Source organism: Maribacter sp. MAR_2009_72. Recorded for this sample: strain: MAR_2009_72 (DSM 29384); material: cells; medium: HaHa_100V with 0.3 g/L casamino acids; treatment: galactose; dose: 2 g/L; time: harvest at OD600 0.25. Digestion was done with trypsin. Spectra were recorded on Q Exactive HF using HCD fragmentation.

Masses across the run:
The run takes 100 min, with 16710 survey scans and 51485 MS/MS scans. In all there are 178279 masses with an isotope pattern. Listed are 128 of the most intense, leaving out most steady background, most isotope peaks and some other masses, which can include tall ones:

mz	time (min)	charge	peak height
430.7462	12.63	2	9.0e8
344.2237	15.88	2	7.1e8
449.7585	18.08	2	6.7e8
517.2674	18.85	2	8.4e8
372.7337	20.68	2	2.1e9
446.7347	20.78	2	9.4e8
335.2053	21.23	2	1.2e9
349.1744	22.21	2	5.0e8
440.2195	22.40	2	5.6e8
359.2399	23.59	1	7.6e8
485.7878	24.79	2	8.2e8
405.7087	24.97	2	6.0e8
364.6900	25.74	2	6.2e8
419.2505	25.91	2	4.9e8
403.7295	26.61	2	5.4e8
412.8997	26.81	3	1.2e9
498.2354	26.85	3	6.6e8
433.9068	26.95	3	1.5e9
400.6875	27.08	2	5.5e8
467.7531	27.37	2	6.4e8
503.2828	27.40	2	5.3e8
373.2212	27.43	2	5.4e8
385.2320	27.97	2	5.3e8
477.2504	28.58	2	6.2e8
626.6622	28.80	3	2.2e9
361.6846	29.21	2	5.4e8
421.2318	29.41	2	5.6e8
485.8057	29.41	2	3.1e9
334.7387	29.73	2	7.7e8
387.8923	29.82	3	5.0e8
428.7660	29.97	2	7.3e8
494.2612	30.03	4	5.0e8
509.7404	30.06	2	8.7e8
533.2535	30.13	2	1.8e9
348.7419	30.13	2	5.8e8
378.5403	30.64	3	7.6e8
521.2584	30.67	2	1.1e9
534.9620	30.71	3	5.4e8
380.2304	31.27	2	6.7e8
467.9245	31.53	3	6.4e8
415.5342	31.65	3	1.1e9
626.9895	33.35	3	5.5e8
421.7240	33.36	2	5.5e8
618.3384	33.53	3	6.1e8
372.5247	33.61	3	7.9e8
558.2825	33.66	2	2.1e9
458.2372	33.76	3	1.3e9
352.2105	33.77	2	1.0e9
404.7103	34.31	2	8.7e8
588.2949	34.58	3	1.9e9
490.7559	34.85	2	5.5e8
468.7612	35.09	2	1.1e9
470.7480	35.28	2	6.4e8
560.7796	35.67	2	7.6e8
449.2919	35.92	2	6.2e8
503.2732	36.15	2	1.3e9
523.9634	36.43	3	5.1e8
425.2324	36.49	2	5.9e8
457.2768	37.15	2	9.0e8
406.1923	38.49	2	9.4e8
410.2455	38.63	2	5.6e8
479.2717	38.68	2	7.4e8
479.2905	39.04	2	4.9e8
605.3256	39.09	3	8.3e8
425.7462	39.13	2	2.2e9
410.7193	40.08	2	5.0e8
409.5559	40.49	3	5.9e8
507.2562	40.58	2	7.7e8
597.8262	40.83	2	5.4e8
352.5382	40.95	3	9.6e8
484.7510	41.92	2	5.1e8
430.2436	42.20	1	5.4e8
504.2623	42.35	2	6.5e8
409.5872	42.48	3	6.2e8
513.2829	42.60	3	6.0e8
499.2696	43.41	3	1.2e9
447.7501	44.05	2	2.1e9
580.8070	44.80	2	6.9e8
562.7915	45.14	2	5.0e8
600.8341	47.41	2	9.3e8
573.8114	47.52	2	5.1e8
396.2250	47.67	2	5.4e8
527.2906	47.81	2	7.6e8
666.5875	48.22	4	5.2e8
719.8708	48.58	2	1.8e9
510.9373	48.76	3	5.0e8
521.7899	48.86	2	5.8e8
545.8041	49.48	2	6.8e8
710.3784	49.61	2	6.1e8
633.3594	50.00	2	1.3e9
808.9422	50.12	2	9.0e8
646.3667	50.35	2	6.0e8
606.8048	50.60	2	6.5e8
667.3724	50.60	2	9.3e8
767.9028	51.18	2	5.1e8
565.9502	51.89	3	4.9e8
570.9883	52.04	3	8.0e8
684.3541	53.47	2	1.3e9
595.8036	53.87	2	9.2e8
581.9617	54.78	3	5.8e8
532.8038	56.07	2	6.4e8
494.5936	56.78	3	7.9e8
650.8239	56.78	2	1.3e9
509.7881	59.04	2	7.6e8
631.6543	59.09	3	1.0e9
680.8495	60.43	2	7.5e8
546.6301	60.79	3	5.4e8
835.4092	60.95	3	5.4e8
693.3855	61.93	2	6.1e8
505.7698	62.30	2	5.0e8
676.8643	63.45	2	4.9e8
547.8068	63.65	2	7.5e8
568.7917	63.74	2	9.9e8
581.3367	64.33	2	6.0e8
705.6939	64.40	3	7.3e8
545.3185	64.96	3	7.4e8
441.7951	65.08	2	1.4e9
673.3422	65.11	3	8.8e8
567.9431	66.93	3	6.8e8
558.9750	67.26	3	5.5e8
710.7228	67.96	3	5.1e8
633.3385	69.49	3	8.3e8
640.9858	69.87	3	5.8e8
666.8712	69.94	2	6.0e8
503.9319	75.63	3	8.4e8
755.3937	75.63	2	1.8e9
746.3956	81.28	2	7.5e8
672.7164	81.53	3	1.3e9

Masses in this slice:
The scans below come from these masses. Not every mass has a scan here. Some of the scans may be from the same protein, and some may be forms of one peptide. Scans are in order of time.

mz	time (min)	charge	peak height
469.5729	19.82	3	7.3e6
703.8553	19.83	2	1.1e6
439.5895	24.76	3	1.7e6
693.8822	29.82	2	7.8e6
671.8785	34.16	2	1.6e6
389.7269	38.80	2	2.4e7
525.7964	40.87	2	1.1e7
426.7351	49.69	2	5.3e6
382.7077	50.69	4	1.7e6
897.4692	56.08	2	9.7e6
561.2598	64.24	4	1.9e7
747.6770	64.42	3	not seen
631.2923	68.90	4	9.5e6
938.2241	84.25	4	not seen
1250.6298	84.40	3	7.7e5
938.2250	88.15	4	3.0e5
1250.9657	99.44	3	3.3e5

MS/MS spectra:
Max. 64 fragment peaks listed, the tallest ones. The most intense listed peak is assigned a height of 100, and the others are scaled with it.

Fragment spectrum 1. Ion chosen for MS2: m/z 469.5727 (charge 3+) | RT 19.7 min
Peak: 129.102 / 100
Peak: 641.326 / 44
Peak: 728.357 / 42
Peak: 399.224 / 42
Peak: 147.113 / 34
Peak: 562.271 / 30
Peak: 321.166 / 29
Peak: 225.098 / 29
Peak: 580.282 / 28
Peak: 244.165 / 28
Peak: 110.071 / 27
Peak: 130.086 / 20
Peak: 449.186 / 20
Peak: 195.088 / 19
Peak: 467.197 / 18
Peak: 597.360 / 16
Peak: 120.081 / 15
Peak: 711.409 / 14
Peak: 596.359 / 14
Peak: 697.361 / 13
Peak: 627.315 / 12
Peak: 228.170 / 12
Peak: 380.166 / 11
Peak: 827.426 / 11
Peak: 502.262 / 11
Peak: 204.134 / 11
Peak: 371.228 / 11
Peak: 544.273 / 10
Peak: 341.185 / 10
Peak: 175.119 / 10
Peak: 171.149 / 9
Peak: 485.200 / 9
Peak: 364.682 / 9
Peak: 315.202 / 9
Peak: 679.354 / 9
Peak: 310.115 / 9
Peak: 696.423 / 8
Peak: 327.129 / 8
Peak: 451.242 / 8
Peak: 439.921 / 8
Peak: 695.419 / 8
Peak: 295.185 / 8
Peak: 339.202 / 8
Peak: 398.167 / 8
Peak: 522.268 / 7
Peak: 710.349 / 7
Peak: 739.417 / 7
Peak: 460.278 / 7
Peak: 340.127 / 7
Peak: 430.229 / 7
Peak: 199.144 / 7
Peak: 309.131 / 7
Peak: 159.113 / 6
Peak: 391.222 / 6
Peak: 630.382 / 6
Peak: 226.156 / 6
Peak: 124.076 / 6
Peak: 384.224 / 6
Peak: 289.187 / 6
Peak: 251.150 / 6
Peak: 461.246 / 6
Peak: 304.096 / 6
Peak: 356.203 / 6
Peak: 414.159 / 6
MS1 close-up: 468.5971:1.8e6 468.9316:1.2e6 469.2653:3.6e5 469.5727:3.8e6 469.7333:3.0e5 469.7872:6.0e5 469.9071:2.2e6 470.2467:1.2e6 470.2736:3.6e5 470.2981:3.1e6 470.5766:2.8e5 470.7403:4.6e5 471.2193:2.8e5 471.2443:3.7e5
Putative IDs:
  GHNASIVSPNDAPK, 99%
Fragment ions: {"y1": 147.113, "y2": 244.165, "y3": 315.202, "y4": 430.229, "y5": 544.273, "y6": 641.326, "y6(2+)": 321.166, "y7": 728.357, "y7(2+)": 364.682, "y8": 827.426, "b2": 195.088, "b3": 309.131, "b4": 380.166, "b5": 467.197, "b6": 580.282, "b7": 679.354, "y1-18": 129.102, "y1-17": 130.086, "y2-18": 226.156, "y7-18": 710.349, "b5-18": 449.186, "b5-18(2+)": 225.098, "b6-18": 562.271, "internal PND": 327.129, "internal ASIV": 371.228, "internal PNDA": 398.167, "internal SPND": 414.159, "imm(H)": 110.071}

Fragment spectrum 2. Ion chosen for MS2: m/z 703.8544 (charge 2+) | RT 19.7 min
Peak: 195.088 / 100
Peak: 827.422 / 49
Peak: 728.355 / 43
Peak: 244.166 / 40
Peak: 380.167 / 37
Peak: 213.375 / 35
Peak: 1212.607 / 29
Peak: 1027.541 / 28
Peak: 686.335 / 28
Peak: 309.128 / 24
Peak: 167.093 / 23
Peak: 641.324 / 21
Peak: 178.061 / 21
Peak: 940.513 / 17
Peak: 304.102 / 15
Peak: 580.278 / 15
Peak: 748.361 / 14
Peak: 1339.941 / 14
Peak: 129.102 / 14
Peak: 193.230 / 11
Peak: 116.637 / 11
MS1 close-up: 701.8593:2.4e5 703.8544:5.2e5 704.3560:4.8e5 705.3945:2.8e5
Same neutral mass as scan 1, in a different charge state and at about the same time. Recurring here: scan 1's b2, b3, b4, b6, y2, y6, y7 and y8.
Putative IDs:
  GHNASIVSPNDAPK, 99%
Fragment ions: {"y2": 244.166, "y6": 641.324, "y7": 728.355, "y8": 827.422, "y9": 940.513, "y10": 1027.541, "y12": 1212.607, "b2": 195.088, "b3": 309.128, "b4": 380.167, "b6": 580.278, "y1-18": 129.102, "a2": 167.093}

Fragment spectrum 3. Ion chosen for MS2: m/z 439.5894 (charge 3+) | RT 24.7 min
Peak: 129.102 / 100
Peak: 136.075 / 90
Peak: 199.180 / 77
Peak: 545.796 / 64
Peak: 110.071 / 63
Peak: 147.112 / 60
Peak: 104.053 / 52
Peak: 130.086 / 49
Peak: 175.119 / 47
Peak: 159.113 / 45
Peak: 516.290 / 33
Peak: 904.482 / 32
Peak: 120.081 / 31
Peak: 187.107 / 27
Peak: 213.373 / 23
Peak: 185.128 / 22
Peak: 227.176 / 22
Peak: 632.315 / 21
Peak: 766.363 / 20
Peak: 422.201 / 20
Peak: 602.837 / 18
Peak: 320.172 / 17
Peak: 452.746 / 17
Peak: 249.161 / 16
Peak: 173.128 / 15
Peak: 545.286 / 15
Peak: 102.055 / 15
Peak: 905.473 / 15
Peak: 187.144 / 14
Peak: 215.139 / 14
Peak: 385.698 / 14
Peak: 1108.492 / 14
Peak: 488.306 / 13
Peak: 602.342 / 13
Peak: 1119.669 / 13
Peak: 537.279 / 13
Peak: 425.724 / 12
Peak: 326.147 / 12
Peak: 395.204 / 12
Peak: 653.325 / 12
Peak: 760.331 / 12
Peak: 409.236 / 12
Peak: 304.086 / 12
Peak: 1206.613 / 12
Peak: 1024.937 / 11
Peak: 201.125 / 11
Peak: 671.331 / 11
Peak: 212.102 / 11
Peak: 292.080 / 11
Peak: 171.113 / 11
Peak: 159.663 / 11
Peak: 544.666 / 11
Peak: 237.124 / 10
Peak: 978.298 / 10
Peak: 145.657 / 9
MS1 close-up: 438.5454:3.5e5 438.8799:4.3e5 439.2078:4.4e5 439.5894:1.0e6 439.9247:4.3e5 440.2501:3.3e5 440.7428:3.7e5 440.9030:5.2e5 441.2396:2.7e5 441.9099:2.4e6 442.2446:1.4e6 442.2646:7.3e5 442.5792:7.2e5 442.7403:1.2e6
Putative IDs:
  IISVSHEIYKK, 75%
  anything else, 25%
Fragment ions: {"y1": 147.112, "y6(2+)": 409.236, "y7": 904.482, "y7(2+)": 452.746, "y9(2+)": 545.796, "y10(2+)": 602.342, "b2": 227.176, "y1-18": 129.102, "y1-17": 130.086, "y9-17(2+)": 537.279, "a2": 199.180, "imm(E)": 102.055, "imm(H)": 110.071, "imm(Y)": 136.075}

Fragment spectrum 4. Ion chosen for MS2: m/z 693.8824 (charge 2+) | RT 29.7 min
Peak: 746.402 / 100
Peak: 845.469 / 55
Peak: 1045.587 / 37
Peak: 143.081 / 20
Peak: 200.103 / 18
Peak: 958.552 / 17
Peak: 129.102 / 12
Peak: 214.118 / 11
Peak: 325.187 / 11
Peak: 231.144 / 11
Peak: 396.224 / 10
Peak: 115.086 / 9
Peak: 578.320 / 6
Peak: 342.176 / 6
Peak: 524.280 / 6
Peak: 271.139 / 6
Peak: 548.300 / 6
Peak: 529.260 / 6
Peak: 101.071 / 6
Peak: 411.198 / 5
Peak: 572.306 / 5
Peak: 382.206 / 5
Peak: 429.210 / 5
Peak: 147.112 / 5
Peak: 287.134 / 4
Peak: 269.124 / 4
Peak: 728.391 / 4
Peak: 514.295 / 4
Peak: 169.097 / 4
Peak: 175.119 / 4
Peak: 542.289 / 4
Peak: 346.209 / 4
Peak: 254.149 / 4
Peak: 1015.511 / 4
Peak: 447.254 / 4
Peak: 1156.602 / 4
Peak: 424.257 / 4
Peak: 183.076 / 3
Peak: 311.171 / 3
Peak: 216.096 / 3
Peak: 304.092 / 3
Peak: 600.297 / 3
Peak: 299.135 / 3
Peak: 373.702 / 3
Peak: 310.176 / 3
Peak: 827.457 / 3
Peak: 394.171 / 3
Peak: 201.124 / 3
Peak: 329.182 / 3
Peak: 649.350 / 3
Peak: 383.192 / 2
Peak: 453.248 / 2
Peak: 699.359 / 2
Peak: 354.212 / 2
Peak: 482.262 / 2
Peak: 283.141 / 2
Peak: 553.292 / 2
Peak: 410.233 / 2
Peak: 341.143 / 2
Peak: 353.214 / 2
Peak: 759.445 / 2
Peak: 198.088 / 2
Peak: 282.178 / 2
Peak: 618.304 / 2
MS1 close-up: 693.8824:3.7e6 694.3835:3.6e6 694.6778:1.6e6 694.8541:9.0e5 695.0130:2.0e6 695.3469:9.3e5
Putative IDs:
  AAAQSIVPTTTGAAK, 99%
Fragment ions: {"y1": 147.112, "y4": 346.209, "y5": 447.254, "y6": 548.300, "y7": 649.350, "y8": 746.402, "y8(2+)": 373.702, "y9": 845.469, "y10": 958.552, "y11": 1045.587, "b2": 143.081, "b3": 214.118, "b4": 342.176, "b5": 429.210, "b6": 542.289, "y1-18": 129.102, "y2-17": 201.124, "y4-17": 329.182, "y8-18": 728.391, "y9-18": 827.457, "y11-18(2+)": 514.295, "y12-17": 1156.602, "y12-18(2+)": 578.320, "b5-18": 411.198, "b6-18": 524.280, "a2": 115.086, "internal QS-18": 198.088, "internal AQ": 200.103, "internal QS": 216.096, "internal AQS-18": 269.124, "internal AAQ": 271.139, "internal AQS": 287.134, "internal PTTTGA": 529.260, "imm(Q)": 101.071}

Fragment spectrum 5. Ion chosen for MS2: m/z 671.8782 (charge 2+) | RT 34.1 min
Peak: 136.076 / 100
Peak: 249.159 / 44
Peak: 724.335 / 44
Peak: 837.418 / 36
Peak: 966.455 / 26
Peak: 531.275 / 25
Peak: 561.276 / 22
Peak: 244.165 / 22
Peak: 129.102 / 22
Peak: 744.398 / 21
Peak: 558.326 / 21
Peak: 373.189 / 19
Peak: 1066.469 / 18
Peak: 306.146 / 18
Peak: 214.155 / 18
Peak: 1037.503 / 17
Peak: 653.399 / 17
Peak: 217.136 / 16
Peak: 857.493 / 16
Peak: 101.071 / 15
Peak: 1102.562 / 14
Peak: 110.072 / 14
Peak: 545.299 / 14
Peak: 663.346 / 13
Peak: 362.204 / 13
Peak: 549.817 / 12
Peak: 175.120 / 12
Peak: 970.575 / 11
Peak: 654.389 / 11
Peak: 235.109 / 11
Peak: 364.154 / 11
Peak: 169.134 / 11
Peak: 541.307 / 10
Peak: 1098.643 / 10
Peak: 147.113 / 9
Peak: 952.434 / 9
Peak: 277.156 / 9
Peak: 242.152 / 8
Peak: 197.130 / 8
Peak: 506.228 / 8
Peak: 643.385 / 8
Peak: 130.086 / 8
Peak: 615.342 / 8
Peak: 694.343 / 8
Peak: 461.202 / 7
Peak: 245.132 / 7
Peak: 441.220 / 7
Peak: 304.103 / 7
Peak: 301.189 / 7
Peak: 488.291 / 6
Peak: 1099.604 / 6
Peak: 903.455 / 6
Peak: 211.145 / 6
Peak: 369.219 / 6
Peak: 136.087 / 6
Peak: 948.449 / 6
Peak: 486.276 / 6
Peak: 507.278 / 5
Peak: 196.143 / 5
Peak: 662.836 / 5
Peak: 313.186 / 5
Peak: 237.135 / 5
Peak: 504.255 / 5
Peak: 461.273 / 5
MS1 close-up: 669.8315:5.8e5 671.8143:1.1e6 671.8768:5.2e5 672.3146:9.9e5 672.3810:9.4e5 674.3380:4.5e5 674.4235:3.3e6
Putative IDs:
  LMQLISE(me)RNPK, 80%
  LMQLISER(me)NPK, 5%
  anything else, 15%
These differ only in where the modification sits.
Fragment ions for the first candidate: {"y1": 147.113, "y2": 244.165, "y6": 744.398, "y7": 857.493, "y8": 970.575, "y9": 1098.643, "y9(2+)": 549.817, "y10(2+)": 615.342, "b2": 245.132, "b3": 373.189, "b4": 486.276, "b9": 1099.604, "y1-18": 129.102, "y1-17": 130.086, "y9-17(2+)": 541.307, "a2": 217.136, "imm(Q)": 101.071}

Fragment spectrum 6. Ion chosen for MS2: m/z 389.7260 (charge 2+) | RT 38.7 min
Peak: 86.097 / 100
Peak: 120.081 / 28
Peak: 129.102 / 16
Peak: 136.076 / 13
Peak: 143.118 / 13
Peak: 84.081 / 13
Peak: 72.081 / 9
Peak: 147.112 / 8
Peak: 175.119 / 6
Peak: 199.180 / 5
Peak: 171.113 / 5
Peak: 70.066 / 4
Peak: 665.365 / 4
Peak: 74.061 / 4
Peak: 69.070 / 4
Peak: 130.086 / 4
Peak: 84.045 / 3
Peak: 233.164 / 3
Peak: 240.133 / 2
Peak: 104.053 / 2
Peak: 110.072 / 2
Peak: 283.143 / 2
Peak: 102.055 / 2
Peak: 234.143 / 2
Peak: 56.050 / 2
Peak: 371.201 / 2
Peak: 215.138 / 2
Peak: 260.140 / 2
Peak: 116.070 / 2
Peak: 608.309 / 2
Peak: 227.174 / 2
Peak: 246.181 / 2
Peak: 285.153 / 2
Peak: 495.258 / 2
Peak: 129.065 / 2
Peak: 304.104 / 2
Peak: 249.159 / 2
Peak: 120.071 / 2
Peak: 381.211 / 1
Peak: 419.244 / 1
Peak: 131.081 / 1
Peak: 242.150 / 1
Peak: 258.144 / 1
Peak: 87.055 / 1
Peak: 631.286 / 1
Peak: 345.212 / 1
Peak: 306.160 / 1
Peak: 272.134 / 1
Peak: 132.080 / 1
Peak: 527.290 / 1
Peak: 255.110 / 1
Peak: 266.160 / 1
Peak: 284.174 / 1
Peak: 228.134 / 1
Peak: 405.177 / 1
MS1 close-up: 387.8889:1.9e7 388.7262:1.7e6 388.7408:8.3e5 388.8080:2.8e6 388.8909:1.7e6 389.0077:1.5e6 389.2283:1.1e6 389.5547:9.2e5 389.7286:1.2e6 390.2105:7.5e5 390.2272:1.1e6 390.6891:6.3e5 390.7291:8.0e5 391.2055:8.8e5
Putative IDs:
  IGLNFSK, 95%
Fragment ions: {"y1": 147.112, "y2": 234.143, "y3": 381.211, "y4": 495.258, "y6": 665.365, "b2": 171.113, "y1-18": 129.102, "y1-17": 130.086, "b5-18": 527.290, "a2": 143.118, "internal LN": 228.134, "internal GLN": 285.153, "imm(K-17)": 84.081, "imm(L/I)": 86.097, "imm(N)": 87.055, "imm(F)": 120.081}

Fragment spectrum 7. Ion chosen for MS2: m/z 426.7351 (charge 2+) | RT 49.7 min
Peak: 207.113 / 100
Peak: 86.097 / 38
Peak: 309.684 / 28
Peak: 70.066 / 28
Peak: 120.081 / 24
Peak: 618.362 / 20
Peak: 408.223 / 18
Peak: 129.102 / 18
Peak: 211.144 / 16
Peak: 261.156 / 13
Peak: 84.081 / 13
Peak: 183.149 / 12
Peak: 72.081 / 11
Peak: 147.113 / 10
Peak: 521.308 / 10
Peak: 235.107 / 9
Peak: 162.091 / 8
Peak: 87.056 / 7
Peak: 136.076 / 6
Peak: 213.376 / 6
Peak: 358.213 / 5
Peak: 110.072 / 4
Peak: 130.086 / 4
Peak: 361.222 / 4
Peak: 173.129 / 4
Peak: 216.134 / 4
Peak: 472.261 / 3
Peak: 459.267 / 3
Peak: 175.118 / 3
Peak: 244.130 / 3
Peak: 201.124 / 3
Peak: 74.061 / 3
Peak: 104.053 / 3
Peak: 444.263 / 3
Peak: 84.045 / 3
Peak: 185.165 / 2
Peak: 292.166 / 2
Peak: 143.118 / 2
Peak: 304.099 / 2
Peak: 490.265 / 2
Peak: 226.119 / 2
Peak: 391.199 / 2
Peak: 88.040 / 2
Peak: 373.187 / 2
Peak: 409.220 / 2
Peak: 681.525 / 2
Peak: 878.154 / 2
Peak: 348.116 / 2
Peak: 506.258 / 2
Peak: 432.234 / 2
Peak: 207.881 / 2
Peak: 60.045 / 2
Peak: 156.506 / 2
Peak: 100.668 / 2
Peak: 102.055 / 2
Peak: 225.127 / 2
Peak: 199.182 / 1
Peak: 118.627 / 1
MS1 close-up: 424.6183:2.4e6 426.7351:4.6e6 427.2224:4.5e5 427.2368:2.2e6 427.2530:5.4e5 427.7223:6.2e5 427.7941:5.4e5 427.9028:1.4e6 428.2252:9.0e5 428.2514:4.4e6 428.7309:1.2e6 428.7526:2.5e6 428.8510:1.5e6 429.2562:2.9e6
Putative IDs:
  SFPLFNK, 99%
Fragment ions: {"y1": 147.113, "y2": 261.156, "y3": 408.223, "y4": 521.308, "y5": 618.362, "y5(2+)": 309.684, "b2": 235.107, "y1-18": 129.102, "y1-17": 130.086, "y2-17": 244.130, "y3-17": 391.199, "a1": 60.045, "a2": 207.113, "internal PL-28": 183.149, "internal PL": 211.144, "internal FPL": 358.213, "imm(P)": 70.066, "imm(K-17)": 84.081, "imm(L/I)": 86.097, "imm(N)": 87.056, "imm(F)": 120.081}

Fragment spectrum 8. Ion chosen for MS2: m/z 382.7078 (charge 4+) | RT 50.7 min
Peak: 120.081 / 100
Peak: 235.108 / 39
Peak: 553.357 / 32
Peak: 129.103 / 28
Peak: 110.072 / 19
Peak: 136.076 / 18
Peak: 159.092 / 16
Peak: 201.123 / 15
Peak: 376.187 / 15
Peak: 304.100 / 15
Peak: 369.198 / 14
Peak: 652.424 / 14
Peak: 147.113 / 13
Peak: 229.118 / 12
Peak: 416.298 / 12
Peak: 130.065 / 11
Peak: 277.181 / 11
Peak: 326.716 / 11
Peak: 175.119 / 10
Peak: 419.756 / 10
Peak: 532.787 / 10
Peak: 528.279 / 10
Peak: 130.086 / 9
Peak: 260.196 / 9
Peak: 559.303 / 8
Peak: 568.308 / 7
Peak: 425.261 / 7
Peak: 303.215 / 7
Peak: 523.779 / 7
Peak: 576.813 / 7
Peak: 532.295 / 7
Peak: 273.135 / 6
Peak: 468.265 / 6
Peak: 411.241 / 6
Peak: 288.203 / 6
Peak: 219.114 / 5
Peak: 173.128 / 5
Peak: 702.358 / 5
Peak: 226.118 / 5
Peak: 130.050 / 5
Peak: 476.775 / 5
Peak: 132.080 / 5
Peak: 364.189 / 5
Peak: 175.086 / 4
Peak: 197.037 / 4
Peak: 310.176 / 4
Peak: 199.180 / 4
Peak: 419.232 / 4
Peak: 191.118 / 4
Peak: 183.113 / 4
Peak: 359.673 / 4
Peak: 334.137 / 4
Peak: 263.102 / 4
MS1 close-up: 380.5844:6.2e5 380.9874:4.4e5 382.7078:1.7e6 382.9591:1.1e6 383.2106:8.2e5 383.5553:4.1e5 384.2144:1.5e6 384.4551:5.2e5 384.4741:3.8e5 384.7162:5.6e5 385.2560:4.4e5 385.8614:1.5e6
Putative IDs:
  IDFAENWVHLRK, 99%
Fragment ions: {"y1": 147.113, "y2": 303.215, "y3": 416.298, "y4": 553.357, "y4(2+)": 277.181, "y5": 652.424, "y5(2+)": 326.716, "y6(2+)": 419.756, "y7(2+)": 476.775, "y9(2+)": 576.813, "b2": 229.118, "b3": 376.187, "y1-18": 129.103, "y1-17": 130.086, "y6-17(2+)": 411.241, "y7-17(2+)": 468.265, "y8-18(2+)": 532.295, "y8-17(2+)": 532.787, "y9-17(2+)": 568.308, "a2": 201.123, "internal FA-28": 191.118, "internal FA": 219.114, "internal DF-28": 235.108, "internal DF": 263.102, "internal DFA": 334.137, "imm(H)": 110.072, "imm(F)": 120.081, "imm(W)": 159.092}

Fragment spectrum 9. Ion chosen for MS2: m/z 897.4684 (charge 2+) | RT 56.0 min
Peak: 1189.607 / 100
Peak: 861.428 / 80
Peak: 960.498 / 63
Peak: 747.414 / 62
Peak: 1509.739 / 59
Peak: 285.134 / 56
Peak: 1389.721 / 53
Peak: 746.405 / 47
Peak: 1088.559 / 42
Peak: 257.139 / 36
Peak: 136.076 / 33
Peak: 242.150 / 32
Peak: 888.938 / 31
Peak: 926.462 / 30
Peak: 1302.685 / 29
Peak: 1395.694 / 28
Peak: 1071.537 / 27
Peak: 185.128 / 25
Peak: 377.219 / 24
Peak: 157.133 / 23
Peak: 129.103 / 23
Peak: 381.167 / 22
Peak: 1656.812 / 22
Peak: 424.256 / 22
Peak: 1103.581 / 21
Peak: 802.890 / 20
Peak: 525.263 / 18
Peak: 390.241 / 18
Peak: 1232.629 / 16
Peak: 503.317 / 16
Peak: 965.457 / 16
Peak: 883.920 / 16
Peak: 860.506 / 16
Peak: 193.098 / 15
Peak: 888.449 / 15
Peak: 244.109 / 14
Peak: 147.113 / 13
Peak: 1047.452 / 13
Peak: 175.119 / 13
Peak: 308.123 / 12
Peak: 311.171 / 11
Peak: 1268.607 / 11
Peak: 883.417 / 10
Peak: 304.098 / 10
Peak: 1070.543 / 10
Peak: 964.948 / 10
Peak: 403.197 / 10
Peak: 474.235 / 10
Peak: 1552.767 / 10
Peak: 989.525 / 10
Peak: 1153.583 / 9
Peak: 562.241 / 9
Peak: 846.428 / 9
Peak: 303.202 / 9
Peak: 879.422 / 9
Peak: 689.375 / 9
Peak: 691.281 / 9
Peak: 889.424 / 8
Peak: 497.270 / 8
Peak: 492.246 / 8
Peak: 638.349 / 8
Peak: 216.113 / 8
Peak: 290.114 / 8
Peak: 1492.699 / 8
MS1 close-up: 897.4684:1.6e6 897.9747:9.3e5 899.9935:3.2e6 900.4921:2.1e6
Putative IDs:
  ALGYSLTQVDGGELSGVK, 99%
Fragment ions: {"y1": 147.113, "y3": 303.202, "y4": 390.241, "y5": 503.317, "y7": 689.375, "y8": 746.405, "y9": 861.428, "y10": 960.498, "y11": 1088.559, "y12": 1189.607, "y13": 1302.685, "y14": 1389.721, "y15": 1552.767, "b2": 185.128, "b3": 242.150, "b5": 492.246, "y1-18": 129.103, "y11-18": 1070.543, "y11-17": 1071.537, "b5-18": 474.235, "a2": 157.133, "precursor-18(2+)": 888.449, "internal GYS-18": 290.114, "internal GYS": 308.123, "imm(Y)": 136.076}

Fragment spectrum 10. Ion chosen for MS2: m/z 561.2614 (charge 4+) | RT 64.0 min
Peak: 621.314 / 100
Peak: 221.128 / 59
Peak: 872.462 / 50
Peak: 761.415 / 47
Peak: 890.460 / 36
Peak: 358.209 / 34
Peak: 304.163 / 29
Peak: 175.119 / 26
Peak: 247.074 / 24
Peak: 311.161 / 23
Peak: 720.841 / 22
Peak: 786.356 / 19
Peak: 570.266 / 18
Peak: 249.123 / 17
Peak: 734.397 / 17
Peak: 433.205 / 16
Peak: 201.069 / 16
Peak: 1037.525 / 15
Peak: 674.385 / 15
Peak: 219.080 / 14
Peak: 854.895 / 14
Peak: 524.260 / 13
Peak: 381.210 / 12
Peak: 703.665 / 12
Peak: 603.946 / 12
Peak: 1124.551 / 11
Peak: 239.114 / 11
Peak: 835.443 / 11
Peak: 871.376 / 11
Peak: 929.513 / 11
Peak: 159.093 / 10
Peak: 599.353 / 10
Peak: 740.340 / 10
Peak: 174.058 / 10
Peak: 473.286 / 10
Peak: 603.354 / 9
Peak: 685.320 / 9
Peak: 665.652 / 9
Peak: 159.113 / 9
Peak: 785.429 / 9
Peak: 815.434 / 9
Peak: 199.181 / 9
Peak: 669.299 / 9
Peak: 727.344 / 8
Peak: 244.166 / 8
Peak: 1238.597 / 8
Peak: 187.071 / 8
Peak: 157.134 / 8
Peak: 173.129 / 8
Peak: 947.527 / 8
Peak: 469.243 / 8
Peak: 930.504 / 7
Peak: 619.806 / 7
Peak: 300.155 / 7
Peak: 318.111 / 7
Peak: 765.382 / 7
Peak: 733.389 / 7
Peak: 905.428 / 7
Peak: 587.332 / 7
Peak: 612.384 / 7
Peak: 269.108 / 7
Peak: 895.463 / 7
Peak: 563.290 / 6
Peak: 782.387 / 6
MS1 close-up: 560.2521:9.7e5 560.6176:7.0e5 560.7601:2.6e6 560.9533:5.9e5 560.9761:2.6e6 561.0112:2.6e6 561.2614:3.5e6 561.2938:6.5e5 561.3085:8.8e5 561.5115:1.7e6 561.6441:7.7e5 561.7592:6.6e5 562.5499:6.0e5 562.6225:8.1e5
Putative IDs:
  MDALTHMAMNSFESLKEER picked at isotope +2, 99%
Fragment ions: {"y1": 175.119, "y2": 304.163, "y3": 433.205, "y5": 674.385, "y6": 761.415, "y6(2+)": 381.210, "y7": 890.460, "y8": 1037.525, "y9": 1124.551, "y10": 1238.597, "y10(2+)": 619.806, "y11(2+)": 685.320, "y12(2+)": 720.841, "y13(2+)": 786.356, "y14(2+)": 854.895, "y14(3+)": 570.266, "y15(2+)": 905.428, "y15(3+)": 603.946, "y18(3+)": 703.665, "b2": 247.074, "b3": 318.111, "b6": 669.299, "b8": 871.376, "y7-18": 872.462, "a2": 219.080, "internal DA": 187.071, "internal TH": 239.114, "internal HM": 269.108, "internal DAL": 300.155}

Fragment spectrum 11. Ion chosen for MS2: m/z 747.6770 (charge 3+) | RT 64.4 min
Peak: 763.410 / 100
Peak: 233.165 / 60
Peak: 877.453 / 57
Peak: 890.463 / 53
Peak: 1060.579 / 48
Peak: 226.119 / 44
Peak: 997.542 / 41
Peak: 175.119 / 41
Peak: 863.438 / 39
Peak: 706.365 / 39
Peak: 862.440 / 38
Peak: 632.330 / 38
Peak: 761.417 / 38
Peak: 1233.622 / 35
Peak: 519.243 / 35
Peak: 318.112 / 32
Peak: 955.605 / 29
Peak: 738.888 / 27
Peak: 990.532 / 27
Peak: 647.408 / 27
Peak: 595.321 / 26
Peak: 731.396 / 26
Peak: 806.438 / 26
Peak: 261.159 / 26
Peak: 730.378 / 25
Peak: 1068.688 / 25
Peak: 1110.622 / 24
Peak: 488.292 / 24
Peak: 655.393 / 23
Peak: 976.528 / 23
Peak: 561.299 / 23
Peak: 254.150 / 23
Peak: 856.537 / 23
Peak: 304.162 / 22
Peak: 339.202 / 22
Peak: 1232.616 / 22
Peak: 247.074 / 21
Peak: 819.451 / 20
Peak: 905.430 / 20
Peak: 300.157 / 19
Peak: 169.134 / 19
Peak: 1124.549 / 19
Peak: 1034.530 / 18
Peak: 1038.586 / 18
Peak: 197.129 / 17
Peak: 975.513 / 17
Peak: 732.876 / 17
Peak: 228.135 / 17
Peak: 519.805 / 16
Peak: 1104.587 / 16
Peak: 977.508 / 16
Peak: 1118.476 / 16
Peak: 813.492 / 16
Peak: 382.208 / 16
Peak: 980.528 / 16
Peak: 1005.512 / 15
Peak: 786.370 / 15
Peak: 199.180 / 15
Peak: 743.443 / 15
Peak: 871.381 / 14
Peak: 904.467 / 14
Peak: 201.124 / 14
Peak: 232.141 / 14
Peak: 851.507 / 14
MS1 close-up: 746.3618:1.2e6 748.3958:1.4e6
Putative IDs:
  MDALTHMAMNSFESLKEER picked at isotope +1, 99%
Fragment ions: {"y1": 175.119, "y2": 304.162, "y4": 561.299, "y6": 761.417, "y7": 890.463, "y9": 1124.549, "y13(2+)": 786.370, "b2": 247.074, "b3": 318.112, "b8": 871.381}

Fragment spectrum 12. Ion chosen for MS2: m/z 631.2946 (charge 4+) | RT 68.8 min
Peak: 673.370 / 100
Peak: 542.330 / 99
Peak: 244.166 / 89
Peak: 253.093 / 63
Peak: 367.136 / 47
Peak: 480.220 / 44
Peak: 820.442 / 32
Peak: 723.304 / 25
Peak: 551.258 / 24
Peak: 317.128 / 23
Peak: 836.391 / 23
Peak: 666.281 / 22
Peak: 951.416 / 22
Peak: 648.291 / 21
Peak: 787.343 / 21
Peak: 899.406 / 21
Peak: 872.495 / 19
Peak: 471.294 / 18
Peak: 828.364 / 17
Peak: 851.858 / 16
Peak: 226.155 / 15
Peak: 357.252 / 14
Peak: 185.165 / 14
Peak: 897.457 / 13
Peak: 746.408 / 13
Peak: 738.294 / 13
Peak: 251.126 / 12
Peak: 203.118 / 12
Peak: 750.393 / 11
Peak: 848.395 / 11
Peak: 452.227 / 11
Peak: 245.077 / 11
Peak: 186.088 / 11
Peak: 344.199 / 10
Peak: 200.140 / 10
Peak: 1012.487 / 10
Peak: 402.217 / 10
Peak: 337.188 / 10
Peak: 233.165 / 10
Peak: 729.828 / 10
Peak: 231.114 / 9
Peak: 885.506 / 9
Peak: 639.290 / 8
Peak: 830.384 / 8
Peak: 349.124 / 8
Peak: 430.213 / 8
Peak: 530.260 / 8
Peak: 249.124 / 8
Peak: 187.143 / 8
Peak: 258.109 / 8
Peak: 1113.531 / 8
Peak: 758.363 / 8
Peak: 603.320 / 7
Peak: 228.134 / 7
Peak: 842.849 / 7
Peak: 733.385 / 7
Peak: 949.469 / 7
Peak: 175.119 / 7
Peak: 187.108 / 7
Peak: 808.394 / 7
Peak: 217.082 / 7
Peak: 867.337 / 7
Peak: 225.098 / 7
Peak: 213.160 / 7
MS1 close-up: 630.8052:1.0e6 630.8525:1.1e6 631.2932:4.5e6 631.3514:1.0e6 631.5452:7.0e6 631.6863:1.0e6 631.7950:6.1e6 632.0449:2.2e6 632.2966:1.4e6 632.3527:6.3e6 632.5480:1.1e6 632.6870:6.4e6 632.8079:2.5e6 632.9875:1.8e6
Putative IDs:
  DHNIADGLDKTDYDEFMANLPK, 99%
Fragment ions: {"y2": 244.166, "y3": 357.252, "y4": 471.294, "y5": 542.330, "y6": 673.370, "y6(2+)": 337.188, "y7": 820.442, "b2": 253.093, "b3": 367.136, "b4": 480.220, "b5": 551.258, "b6": 666.281, "b7": 723.304, "b8": 836.391, "b9": 951.416, "b12(2+)": 648.291, "b13(2+)": 729.828, "b14(2+)": 787.343, "b15(2+)": 851.858, "y2-18": 226.155, "b3-18": 349.124, "b12-18(2+)": 639.290, "a2": 225.098, "a4": 452.227, "a8": 808.394, "internal AN": 186.088, "internal NI-28": 200.140, "internal TD": 217.082, "internal NI": 228.134, "internal DE": 245.077, "internal MAN": 317.128, "internal MANL": 430.213}

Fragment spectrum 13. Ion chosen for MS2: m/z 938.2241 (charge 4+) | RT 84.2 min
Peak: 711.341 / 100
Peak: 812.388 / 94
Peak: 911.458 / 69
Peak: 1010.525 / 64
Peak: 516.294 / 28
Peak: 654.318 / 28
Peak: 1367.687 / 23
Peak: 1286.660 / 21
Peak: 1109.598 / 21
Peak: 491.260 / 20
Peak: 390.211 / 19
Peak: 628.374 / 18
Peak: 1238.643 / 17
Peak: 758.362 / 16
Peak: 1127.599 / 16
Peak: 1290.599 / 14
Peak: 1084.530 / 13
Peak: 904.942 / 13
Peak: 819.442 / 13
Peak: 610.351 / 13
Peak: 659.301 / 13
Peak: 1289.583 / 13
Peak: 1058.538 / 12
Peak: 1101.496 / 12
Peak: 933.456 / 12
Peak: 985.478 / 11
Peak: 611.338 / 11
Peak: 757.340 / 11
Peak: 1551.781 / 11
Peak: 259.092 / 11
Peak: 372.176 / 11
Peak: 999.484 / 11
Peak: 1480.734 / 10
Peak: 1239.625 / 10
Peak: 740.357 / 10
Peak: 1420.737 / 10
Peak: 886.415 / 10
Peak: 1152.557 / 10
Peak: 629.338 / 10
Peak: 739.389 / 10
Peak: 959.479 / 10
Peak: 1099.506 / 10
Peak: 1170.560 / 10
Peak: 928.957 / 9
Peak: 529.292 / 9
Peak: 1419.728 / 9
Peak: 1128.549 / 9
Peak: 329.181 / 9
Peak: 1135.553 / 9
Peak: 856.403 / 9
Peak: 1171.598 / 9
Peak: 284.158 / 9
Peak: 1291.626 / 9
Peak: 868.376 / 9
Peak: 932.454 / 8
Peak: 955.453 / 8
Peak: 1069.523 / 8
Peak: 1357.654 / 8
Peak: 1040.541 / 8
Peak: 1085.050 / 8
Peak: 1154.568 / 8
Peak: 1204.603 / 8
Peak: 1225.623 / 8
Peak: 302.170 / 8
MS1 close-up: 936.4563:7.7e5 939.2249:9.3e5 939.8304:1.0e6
Putative IDs:
  TVTLNVGASNTLDVQLEEDAQALEEVVVTGYTSQR, 99%
Fragment ions: {"y3": 390.211, "y4": 491.260, "y5": 654.318, "y6": 711.341, "y7": 812.388, "y8": 911.458, "y9": 1010.525, "y10": 1109.598, "y11": 1238.643, "y12": 1367.687, "y14": 1551.781, "y17(2+)": 933.456, "b3": 302.170, "b5": 529.292, "b6": 628.374, "b11": 1058.538, "b13": 1286.660, "b3-18": 284.158, "b6-18": 610.351, "b6-17": 611.338, "b8-17": 739.389, "b11-18": 1040.541, "internal EE": 259.092, "internal TLN": 329.181, "internal LEE": 372.176}

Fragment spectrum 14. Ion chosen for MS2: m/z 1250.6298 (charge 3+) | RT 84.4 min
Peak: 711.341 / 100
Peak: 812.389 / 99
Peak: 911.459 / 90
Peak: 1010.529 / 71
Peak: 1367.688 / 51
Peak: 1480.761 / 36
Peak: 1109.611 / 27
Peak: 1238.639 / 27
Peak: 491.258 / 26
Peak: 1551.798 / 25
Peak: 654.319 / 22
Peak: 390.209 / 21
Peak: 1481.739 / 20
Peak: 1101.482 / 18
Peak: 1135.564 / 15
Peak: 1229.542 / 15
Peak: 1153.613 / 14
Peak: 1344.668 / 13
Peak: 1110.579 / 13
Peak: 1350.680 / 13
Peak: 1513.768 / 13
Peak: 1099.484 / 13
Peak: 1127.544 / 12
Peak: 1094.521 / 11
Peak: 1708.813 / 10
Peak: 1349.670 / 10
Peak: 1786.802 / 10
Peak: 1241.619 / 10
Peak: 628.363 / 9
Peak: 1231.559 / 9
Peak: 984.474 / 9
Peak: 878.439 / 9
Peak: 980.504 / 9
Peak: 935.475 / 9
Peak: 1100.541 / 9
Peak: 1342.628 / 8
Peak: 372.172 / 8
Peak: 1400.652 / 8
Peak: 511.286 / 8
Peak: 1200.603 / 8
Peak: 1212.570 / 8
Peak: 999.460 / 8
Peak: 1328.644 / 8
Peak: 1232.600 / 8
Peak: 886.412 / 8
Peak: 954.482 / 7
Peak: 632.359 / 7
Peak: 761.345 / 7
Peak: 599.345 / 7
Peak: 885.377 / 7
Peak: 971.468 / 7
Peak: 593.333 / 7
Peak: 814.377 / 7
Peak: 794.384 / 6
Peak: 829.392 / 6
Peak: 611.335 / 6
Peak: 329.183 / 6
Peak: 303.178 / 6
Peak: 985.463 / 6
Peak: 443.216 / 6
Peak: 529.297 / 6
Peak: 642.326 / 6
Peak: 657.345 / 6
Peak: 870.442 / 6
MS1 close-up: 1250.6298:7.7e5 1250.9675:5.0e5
Same neutral mass as scan 13, at another charge and at about the same time. The peaks in common include that scan's y5, y6, y7, y8, y9, y11, y12 and y14.
Putative IDs:
  TVTLNVGASNTLDVQLEEDAQALEEVVVTGYTSQR, 99%
Fragment ions: {"y2": 303.178, "y3": 390.209, "y4": 491.258, "y5": 654.319, "y6": 711.341, "y7": 812.389, "y8": 911.459, "y9": 1010.529, "y11": 1238.639, "y12": 1367.688, "y13": 1480.761, "y14": 1551.798, "y22(2+)": 1232.600, "b5": 529.297, "b6": 628.363, "b15": 1513.768, "y7-18": 794.384, "y12-18": 1349.670, "b5-18": 511.286, "b6-17": 611.335, "b12-18": 1153.613, "internal TLN": 329.183, "internal ALEE": 443.216, "y12-18 isotope": 1350.680}

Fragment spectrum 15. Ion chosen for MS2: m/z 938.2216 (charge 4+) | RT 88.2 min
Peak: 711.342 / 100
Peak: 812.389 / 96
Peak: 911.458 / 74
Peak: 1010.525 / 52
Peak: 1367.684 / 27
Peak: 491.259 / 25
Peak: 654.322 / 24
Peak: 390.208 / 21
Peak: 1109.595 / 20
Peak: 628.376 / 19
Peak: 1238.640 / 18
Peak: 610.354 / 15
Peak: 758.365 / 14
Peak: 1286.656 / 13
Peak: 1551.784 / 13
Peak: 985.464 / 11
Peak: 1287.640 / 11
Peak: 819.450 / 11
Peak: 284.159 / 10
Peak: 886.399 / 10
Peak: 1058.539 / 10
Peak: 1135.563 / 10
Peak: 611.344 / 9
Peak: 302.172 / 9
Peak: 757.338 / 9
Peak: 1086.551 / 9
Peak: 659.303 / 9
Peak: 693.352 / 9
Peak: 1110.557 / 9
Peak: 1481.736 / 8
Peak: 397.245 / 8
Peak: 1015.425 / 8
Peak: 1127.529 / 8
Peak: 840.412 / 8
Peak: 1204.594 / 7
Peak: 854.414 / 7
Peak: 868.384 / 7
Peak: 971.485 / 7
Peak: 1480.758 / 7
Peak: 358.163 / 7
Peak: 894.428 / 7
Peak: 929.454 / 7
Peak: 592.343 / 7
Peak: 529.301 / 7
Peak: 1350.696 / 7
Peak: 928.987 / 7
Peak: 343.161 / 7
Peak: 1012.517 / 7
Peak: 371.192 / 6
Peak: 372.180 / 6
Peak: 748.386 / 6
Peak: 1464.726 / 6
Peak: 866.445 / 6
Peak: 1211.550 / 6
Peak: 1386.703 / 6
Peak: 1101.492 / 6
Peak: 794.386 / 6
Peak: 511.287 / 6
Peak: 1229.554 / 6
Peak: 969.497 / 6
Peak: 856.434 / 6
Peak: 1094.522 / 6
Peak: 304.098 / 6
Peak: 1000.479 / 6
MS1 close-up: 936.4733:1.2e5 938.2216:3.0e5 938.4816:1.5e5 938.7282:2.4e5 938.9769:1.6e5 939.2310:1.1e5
The same precursor as scan 13, but 4 min later. Shared peaks include that scan's y6, y7, y8, y9, y10, y11, y12 and y14.
Putative IDs:
  TVTLNVGASNTLDVQLEEDAQALEEVVVTGYTSQR, 99%
Fragment ions: {"y3": 390.208, "y4": 491.259, "y5": 654.322, "y6": 711.342, "y7": 812.389, "y8": 911.458, "y9": 1010.525, "y10": 1109.595, "y11": 1238.640, "y12": 1367.684, "y13": 1480.758, "y14": 1551.784, "b3": 302.172, "b5": 529.301, "b6": 628.376, "b11": 1058.539, "b13": 1286.656, "y7-18": 794.386, "y8-17": 894.428, "b3-18": 284.159, "b4-18": 397.245, "b5-18": 511.287, "b6-18": 610.354, "b6-17": 611.344, "internal DVQ": 343.161, "internal EEV": 358.163, "internal QLE": 371.192}

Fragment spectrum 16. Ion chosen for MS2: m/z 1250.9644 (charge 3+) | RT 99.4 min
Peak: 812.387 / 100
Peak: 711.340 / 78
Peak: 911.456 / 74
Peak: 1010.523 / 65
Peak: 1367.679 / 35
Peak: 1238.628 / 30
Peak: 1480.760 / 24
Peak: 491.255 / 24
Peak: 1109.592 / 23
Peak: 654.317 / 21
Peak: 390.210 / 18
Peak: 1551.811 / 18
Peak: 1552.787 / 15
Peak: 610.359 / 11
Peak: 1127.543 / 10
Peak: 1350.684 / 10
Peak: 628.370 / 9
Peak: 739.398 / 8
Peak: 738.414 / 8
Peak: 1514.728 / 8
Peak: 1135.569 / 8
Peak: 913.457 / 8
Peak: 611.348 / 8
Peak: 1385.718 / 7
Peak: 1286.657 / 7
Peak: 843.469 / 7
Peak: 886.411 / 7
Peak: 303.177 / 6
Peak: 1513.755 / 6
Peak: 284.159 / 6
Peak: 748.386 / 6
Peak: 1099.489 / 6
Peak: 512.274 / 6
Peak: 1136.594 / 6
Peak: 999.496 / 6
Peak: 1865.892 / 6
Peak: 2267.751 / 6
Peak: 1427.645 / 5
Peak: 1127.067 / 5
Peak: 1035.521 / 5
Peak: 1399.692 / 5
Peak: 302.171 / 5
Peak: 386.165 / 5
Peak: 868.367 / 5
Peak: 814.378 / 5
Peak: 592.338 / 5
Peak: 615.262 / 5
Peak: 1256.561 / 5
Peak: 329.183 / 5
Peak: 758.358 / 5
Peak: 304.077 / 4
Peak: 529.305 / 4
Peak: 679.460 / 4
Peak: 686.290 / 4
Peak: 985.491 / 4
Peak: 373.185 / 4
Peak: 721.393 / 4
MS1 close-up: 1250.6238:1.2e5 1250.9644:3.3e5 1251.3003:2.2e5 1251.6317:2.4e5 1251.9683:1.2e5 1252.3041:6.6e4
Putative IDs:
  TVTLNVGASNTLDVQLEEDAQALEEVVVTGYTSQR picked at isotope +1, 98%
Fragment ions: {"y2": 303.177, "y3": 390.210, "y4": 491.255, "y5": 654.317, "y6": 711.340, "y7": 812.387, "y8": 911.456, "y9": 1010.523, "y10": 1109.592, "y11": 1238.628, "y12": 1367.679, "y13": 1480.760, "y14": 1551.811, "y17": 1865.892, "b3": 302.171, "b5": 529.305, "b6": 628.370, "b9": 843.469, "b13": 1286.657, "b14": 1385.718, "y3-17": 373.185, "b3-18": 284.159, "b5-17": 512.274, "b6-18": 610.359, "b6-17": 611.348, "b8-18": 738.414, "b8-17": 739.398, "internal TLN": 329.183, "internal DAQA": 386.165}

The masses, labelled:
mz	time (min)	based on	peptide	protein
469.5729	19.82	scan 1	GHNASIVSPNDAPK	-
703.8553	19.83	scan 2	GHNASIVSPNDAPK	-
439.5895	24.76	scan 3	IISVSHEIYKK (uncertain)	-
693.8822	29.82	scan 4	AAAQSIVPTTTGAAK	-
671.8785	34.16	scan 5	LMQLISE(me)RNPK (site uncertain)	M24 family metallopeptidase (A0ABU7IX02)
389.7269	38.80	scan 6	IGLNFSK	M24 family metallopeptidase (A0ABU7IX02)
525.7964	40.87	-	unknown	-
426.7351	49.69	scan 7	SFPLFNK	-
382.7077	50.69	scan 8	IDFAENWVHLRK	Phosphomannomutase (A0A1H4SUN7)
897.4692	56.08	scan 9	ALGYSLTQVDGGELSGVK	-
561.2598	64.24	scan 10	MDALTHMAMNSFESLKEER picked at isotope +2	-
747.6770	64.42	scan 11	MDALTHMAMNSFESLKEER picked at isotope +1	-
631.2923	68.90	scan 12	DHNIADGLDKTDYDEFMANLPK	M24 family metallopeptidase (A0ABU7IX02)
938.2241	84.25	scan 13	TVTLNVGASNTLDVQLEEDAQALEEVVVTGYTSQR	-
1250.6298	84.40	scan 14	TVTLNVGASNTLDVQLEEDAQALEEVVVTGYTSQR	-
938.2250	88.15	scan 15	TVTLNVGASNTLDVQLEEDAQALEEVVVTGYTSQR	-
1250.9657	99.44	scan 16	TVTLNVGASNTLDVQLEEDAQALEEVVVTGYTSQR picked at isotope +1	-

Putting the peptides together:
- Scans 5, 6 and 12: 3 peptides of M24 family metallopeptidase (V1I91_13610, A0ABU7IX02, Maribacter cobaltidurans). These scans cover residues 126-136 and 138-166 of its 448 residues.